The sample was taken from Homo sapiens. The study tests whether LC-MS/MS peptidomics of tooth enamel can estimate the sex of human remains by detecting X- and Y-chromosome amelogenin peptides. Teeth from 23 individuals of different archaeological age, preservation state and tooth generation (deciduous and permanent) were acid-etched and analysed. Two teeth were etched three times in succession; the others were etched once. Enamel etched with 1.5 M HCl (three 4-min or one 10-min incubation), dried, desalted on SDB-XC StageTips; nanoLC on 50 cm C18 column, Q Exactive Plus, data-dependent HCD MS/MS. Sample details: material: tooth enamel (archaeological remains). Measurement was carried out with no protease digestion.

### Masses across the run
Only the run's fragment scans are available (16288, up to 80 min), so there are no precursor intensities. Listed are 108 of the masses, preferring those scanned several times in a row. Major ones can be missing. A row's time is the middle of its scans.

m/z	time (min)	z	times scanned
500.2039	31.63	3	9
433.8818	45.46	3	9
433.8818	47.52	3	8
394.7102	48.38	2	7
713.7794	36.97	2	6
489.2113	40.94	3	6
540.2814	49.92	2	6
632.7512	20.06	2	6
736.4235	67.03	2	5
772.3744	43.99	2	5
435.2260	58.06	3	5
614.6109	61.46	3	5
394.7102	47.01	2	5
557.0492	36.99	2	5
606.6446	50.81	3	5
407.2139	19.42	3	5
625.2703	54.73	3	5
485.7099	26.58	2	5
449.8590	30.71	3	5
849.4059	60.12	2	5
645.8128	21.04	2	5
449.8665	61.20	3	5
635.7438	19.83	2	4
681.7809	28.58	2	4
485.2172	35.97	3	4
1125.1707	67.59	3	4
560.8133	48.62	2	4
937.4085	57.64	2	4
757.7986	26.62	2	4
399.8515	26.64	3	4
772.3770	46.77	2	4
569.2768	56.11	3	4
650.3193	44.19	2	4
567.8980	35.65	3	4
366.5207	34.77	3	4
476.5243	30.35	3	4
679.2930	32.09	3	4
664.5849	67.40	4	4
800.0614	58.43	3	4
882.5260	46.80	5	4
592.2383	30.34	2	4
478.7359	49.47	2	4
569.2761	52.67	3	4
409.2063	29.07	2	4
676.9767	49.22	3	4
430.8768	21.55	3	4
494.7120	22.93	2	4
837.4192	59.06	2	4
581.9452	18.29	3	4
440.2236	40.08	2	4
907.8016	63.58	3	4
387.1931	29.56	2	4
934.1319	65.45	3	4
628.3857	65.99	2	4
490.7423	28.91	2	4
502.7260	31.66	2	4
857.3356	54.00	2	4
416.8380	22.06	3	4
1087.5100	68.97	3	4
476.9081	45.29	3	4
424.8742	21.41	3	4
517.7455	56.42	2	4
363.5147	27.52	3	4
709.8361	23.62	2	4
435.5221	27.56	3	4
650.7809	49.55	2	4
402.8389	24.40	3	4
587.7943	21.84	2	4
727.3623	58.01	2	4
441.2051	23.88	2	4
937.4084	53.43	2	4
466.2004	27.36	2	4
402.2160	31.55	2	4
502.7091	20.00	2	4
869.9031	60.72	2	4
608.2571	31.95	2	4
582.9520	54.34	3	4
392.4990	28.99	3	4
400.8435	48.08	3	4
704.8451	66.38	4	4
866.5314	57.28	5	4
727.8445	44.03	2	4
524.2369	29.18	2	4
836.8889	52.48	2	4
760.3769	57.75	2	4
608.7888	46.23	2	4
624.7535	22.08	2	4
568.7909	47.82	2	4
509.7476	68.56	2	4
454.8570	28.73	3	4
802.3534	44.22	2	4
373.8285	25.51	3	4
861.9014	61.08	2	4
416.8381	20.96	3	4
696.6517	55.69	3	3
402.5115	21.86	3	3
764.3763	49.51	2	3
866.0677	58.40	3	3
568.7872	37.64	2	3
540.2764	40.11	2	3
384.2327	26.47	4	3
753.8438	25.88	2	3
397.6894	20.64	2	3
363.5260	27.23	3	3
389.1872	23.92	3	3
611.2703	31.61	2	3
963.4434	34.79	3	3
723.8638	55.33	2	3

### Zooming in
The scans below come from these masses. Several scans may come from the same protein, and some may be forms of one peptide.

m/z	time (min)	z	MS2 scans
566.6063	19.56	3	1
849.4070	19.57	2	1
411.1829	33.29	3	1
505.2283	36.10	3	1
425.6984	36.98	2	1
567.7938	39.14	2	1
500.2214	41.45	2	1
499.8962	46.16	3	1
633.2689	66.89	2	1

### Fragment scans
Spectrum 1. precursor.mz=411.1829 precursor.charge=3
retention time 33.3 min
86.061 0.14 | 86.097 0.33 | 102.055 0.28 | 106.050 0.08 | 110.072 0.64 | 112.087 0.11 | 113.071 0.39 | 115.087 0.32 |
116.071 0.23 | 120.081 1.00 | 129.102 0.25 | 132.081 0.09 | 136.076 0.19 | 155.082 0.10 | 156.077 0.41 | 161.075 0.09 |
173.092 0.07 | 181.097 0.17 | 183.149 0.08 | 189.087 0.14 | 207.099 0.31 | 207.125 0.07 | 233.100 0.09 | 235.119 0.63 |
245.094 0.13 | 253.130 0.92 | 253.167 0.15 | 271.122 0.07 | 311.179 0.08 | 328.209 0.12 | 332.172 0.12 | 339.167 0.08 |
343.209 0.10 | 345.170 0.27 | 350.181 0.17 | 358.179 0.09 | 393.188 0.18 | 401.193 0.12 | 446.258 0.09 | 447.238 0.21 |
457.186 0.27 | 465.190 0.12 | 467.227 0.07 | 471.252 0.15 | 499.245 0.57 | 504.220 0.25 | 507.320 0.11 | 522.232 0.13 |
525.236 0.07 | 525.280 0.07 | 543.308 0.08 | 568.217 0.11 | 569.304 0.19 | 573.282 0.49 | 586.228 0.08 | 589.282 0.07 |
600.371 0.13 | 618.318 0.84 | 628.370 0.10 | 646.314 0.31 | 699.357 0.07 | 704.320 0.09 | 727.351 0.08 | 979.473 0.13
Rank 1: GMRPGFEGM[+15.9949]PH 0.99
Source protein: Ameloblastin (AMBN, Q9NP70)
Peak identities: {"E immonium": 102.055, "H immonium": 110.072, "R-17 immonium": 112.087, "F immonium": 120.081, "y1": 156.077, "a2": 161.075, "y2-18": 235.119, "y2": 253.130, "b3": 345.170, "y4-64": 393.188, "y4": 457.186, "a5": 471.252, "b5": 499.245, "y5-64": 522.232, "y5-18": 568.217, "y5": 586.228, "a6": 618.318, "b6": 646.314, "y9-64": 979.473}

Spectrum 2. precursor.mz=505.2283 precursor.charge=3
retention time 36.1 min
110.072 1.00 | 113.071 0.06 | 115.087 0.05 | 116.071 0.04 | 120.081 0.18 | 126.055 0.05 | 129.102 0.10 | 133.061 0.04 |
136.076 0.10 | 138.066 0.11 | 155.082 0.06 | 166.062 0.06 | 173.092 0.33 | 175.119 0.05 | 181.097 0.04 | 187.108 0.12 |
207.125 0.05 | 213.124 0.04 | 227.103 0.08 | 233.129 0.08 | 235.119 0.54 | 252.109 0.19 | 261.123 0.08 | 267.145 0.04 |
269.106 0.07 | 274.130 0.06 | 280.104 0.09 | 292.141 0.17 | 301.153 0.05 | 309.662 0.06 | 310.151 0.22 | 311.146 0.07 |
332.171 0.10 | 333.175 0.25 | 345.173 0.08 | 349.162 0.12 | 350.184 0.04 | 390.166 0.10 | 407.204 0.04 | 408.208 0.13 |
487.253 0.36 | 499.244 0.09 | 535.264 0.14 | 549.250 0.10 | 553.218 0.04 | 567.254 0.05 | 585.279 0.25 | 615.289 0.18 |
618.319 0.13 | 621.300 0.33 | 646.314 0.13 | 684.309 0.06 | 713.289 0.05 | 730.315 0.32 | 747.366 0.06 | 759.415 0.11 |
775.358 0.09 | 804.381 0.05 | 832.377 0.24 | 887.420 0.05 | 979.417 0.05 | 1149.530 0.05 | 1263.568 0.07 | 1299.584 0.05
Relative to scan 1, the neutral mass is about 282.14 Da heavier. Shared peaks include scan 1's b3, b5 and b6. Shifted by that mass: that scan's y2 to 535.264 (y5 here).
Rank 1: GMRPGFEGM[+15.9949]PHNPA 0.99
Source protein: Ameloblastin (AMBN, Q9NP70)
Peak identities: {"H immonium": 110.072, "F immonium": 120.081, "b3^2": 173.092, "y2": 187.108, "y3": 301.153, "b3": 345.173, "internal PHN": 349.162, "b5": 499.244, "y5": 535.264, "a6": 618.319, "b6": 646.314, "a7": 747.366, "b7": 775.358, "a8": 804.381, "b8": 832.377, "b9": 979.417, "b11-64": 1149.530, "b12-64": 1263.568}

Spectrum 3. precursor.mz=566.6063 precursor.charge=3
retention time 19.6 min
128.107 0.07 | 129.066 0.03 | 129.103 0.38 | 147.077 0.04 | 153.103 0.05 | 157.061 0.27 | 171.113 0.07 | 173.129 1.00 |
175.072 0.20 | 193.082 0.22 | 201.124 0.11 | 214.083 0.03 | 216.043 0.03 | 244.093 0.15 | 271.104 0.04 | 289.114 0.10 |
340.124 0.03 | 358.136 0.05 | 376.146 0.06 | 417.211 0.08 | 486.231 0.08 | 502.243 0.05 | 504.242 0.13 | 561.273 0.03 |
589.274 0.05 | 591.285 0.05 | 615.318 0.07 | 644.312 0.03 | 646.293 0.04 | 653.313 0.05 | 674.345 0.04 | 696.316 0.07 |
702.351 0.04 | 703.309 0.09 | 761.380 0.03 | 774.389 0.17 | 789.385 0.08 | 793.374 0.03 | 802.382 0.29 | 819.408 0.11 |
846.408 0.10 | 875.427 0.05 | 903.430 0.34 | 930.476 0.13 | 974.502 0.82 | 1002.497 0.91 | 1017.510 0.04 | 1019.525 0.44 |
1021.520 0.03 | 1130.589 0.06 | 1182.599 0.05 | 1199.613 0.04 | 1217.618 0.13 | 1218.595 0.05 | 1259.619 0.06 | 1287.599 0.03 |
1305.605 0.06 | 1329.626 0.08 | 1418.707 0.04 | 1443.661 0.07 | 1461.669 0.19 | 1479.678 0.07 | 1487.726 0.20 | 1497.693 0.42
Rank 1: SIGGRGSSSGGVKSSGGSSS 0.99
Source protein: Keratin, type II cytoskeletal 1 (KRT1, P04264) (or a close relative), a common contaminant
Peak identities: {"internal IG": 171.113, "a2": 173.129, "y2-18": 175.072, "y2": 193.082, "b2": 201.124, "internal SSGG": 289.114, "y5-18": 376.146, "b7": 615.318, "b15-17^2": 644.312, "y8": 696.316, "b8": 702.351, "b9": 789.385, "b10": 846.408, "b11": 903.430, "a12": 974.502, "b12": 1002.497, "b13": 1130.589, "b14-18": 1199.613, "b14": 1217.618, "b17": 1418.707, "y18-18": 1479.678, "b18-18": 1487.726, "y18": 1497.693}

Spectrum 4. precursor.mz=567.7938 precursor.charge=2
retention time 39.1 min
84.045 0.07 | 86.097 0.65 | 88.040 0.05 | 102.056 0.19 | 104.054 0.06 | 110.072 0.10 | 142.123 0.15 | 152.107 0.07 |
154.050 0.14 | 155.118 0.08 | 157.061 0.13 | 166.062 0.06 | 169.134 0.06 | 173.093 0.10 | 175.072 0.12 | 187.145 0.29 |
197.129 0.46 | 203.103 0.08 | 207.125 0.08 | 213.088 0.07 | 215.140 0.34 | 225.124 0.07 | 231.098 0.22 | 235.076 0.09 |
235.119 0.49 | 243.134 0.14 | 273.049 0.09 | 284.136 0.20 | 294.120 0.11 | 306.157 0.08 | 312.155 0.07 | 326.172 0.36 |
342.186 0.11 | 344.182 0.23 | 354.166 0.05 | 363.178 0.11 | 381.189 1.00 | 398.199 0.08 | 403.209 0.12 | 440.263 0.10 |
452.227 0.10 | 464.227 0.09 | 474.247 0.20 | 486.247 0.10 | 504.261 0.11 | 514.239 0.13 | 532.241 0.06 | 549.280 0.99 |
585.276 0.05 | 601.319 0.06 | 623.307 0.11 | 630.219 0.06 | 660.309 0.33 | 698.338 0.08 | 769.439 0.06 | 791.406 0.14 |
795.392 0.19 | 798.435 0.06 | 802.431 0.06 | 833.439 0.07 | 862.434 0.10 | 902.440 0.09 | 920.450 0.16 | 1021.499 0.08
Rank 1: LTELEPAPHAG 0.99
Source protein: Ameloblastin (AMBN, Q9NP70)
Peak identities: {"E-18 immonium": 84.045, "L/I immonium": 86.097, "E immonium": 102.056, "H immonium": 110.072, "a2": 187.145, "b2-18": 197.129, "internal TE-28": 203.103, "internal PH-28": 207.125, "internal TE-18": 213.088, "b2": 215.140, "internal EL-18": 225.124, "internal TE": 231.098, "internal PH": 235.119, "internal EL": 243.134, "y3": 284.136, "internal APH": 306.157, "b3-18": 326.172, "b3": 344.182, "y4-18": 363.178, "y4": 381.189, "internal PAPH": 403.209, "y5": 452.227, "internal PAPHA": 474.247, "y6": 549.280, "y7-18": 660.309, "y8": 791.406, "b8-18": 833.439, "y9-18": 902.440, "y9": 920.450, "y10": 1021.499}

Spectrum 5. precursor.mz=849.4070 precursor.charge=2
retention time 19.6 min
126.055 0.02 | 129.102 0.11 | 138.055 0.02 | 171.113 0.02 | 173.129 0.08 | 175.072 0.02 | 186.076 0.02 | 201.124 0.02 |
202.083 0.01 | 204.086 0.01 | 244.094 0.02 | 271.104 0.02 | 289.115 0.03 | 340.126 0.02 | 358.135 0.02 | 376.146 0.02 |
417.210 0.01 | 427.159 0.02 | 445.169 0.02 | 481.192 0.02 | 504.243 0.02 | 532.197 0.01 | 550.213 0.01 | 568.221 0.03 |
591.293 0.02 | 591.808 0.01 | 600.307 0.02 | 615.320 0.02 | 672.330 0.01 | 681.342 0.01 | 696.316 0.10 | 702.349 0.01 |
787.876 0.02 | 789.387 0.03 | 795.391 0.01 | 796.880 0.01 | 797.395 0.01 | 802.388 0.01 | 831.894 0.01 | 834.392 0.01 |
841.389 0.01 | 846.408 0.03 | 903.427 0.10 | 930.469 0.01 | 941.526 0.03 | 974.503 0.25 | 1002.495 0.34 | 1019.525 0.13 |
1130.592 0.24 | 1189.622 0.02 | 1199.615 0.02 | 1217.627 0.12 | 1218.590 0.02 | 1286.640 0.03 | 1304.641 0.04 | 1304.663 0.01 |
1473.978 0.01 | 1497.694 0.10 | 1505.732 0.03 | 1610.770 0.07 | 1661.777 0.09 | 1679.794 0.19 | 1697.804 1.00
Same neutral mass as scan 3, in a different charge state and at about the same time. Shared peaks include that scan's b9, b10, b11, b12, b13, b14, y8 and y18.
Rank 1: SIGGRGSSSGGVKSSGGSSS 0.99
Source protein: Keratin, type II cytoskeletal 1 (KRT1, P04264) (or a close relative), a common contaminant
Peak identities: {"internal IG": 171.113, "a2": 173.129, "y2-18": 175.072, "b2": 201.124, "internal SGG": 202.083, "internal SSGG": 289.115, "y5-18": 376.146, "y6": 481.192, "y7-18": 550.213, "y7": 568.221, "b14-18^2": 600.307, "b7": 615.320, "b16-18^2": 672.330, "b16^2": 681.342, "y8": 696.316, "b8": 702.349, "b19-18^2": 787.876, "b9": 789.387, "y9": 795.391, "b19^2": 796.880, "y10-18": 834.392, "b10": 846.408, "b11": 903.427, "a12": 974.503, "b12": 1002.495, "b13": 1130.592, "a14": 1189.622, "b14-18": 1199.615, "b14": 1217.627, "b15-18": 1286.640, "b15": 1304.663, "y18": 1497.694, "b18": 1505.732, "y19": 1610.770, "p": 1697.804}

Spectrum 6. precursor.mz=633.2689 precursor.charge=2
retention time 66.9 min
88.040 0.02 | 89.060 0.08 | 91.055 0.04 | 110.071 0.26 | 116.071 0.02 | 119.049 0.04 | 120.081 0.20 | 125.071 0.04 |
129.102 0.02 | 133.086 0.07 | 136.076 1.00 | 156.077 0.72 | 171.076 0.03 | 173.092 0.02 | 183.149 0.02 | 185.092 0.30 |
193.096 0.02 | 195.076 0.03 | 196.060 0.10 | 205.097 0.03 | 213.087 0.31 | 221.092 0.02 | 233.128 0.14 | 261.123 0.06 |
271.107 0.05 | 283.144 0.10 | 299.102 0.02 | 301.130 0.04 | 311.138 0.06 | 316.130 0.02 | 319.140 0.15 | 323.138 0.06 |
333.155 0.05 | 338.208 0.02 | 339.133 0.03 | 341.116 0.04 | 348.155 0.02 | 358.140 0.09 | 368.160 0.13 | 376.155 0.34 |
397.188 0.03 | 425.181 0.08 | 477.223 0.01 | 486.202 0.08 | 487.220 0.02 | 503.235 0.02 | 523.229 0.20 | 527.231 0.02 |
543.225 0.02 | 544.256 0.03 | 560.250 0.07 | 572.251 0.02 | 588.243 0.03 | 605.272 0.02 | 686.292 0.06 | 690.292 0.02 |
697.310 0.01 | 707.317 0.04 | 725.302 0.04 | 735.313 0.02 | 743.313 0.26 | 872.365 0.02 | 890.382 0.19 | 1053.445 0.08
Rank 1: FGGGGFGGGGYGGGY-[-0.9840] 0.90
Source protein: Keratin, type II cytoskeletal 1 (KRT1, P04264) (or a close relative), a common contaminant
Peak identities: {"F immonium": 120.081, "Y immonium": 136.076, "internal GY-28": 193.096, "b2": 205.097, "internal GY": 221.092, "b4-18": 301.130, "b4": 319.140, "b6": 523.229, "y6": 572.251, "y8": 686.292, "y9": 743.313, "y10": 890.382}

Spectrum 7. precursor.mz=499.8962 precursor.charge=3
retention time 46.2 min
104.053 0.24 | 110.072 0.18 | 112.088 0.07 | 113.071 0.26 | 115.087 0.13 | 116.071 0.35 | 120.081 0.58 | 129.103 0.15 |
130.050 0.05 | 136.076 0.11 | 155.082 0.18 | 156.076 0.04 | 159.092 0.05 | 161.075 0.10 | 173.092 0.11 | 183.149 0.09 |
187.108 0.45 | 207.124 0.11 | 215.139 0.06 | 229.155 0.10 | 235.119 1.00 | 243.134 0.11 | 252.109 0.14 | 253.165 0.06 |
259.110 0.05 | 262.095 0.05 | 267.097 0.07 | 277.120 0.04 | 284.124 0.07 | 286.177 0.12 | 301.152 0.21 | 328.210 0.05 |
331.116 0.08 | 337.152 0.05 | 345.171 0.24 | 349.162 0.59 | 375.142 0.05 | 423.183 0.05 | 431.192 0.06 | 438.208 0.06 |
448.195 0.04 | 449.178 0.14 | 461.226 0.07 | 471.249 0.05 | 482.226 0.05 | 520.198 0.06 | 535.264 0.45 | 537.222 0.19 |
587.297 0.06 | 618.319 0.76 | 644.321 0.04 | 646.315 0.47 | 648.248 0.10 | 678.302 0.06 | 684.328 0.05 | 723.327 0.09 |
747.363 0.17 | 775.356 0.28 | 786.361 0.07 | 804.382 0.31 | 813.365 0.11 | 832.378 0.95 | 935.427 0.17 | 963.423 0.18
Relative to scan 2, this peptide measures about 16.00 Da lighter. Recurring here: scan 2's b3, b6, b7, b8, y2, y3 and y5. Shifted by that mass: that scan's b9 to 963.423.
Rank 1: GMRPGFEGMPHNPA 0.99
Source protein: Ameloblastin (AMBN, Q9NP70)
Peak identities: {"M immonium": 104.053, "H immonium": 110.072, "R-17 immonium": 112.088, "F immonium": 120.081, "a2": 161.075, "y2": 187.108, "y3-17": 284.124, "y3": 301.152, "b3": 345.171, "internal PHN": 349.162, "internal GMPH": 423.183, "internal PGFE": 431.192, "y4": 438.208, "y5": 535.264, "a6": 618.319, "b6": 646.315, "y7": 723.327, "a7": 747.363, "b7": 775.356, "a8": 804.382, "b8": 832.378, "a9": 935.427, "b9": 963.423}

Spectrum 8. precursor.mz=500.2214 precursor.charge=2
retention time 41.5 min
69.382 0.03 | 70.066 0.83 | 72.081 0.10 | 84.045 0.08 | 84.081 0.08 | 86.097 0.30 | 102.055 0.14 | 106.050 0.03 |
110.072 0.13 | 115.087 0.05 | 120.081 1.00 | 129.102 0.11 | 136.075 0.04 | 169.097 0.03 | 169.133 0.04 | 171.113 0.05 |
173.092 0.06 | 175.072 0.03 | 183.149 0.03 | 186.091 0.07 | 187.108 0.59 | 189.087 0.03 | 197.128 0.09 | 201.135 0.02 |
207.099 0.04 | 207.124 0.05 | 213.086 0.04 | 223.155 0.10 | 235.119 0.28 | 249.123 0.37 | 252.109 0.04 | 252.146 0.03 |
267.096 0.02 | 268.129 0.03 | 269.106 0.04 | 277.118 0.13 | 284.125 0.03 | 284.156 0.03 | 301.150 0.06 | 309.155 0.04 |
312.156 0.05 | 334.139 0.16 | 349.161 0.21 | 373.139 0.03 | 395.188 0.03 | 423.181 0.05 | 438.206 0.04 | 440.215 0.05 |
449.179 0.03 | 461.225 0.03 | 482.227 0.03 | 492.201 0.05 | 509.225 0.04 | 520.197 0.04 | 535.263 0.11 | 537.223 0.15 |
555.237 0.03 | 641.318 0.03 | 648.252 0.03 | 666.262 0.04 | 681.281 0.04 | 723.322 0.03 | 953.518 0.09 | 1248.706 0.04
Compared with scan 7, the neutral mass is about 498.24 Da lighter. Recurring here: scan 7's y2, y3, y4, y5 and y7. Moved by the same mass: scan 7's b7 to 277.118 (b2 here), b8 to 334.139 (b3 here).
Rank 1: FEGMPHNPA 0.99
Source protein: Ameloblastin (AMBN, Q9NP70)
Peak identities: {"P immonium": 70.066, "E-18 immonium": 84.045, "E immonium": 102.055, "H immonium": 110.072, "F immonium": 120.081, "y2-18": 169.097, "y2": 187.108, "internal PH-28": 207.124, "internal PH": 235.119, "a2": 249.123, "internal HN": 252.109, "b2": 277.118, "y3-17": 284.125, "y3": 301.150, "b3": 334.139, "internal PHN": 349.161, "internal GMPH": 423.181, "y4": 438.206, "y5": 535.263, "b6-18": 681.281, "y7": 723.322}

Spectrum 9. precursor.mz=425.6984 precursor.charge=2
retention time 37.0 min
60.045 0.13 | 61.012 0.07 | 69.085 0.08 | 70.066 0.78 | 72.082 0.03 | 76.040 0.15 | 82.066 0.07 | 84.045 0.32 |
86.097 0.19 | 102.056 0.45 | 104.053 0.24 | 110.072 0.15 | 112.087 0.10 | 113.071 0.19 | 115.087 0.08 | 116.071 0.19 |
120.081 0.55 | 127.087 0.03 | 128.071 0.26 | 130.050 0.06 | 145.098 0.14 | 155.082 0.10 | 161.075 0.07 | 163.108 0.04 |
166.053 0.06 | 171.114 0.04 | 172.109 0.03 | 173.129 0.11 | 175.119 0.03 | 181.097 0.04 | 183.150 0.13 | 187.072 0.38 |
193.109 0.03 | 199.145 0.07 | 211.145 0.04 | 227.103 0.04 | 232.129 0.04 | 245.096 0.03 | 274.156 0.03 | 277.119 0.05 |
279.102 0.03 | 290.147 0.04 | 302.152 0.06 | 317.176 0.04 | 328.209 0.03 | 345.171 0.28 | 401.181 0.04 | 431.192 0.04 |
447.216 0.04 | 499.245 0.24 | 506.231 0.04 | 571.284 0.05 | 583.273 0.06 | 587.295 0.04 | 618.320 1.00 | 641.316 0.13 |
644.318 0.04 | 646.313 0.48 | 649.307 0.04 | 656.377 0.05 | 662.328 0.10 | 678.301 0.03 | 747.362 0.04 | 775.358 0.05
Relative to scan 7, this peptide measures about 647.28 Da lighter. Shared peaks include that scan's b3, b6 and b7. Moved by the same mass: scan 7's y7 to 76.040 (y1 here).
Rank 1: GMRPGFEG 0.99
Source protein: Ameloblastin (AMBN, Q9NP70)
Peak identities: {"P immonium": 70.066, "y1": 76.040, "E-18 immonium": 84.045, "E immonium": 102.056, "M immonium": 104.053, "R-17 immonium": 112.087, "F immonium": 120.081, "internal PG-28": 127.087, "internal PG": 155.082, "a2": 161.075, "y2-18": 187.072, "internal FE": 277.119, "internal PGF": 302.152, "a3": 317.176, "b3": 345.171, "internal PGFE": 431.192, "b5": 499.245, "y5": 506.231, "a6": 618.320, "y6-18": 644.318, "b6": 646.313, "y6": 662.328, "a7": 747.362, "b7": 775.358}

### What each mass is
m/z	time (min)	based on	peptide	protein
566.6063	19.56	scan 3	SIGGRGSSSGGVKSSGGSSS	KRT1 (or a close relative), a contaminant
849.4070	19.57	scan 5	SIGGRGSSSGGVKSSGGSSS	KRT1 (or a close relative), a contaminant
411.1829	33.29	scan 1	GMRPGFEGM[+15.9949]PH	AMBN
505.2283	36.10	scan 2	GMRPGFEGM[+15.9949]PHNPA	AMBN
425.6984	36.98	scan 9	GMRPGFEG	AMBN
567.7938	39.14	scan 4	LTELEPAPHAG	AMBN
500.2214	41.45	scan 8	FEGMPHNPA	AMBN
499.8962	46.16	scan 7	GMRPGFEGMPHNPA	AMBN
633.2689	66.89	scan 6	FGGGGFGGGGYGGGY-[-0.9840]	KRT1 (or a close relative), a contaminant

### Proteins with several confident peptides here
- Scans 1, 2, 4, 7, 8 and 9: 5 peptides of Ameloblastin (AMBN, Q9NP70). These scans cover residues 284-297 and 342-352 of its 447 residues.
- Scans 3, 5 and 6: 2 peptides of Keratin, type II cytoskeletal 1 (KRT1, P04264), a common contaminant. These scans cover residues 129-143 and 612-631 of its 644 residues.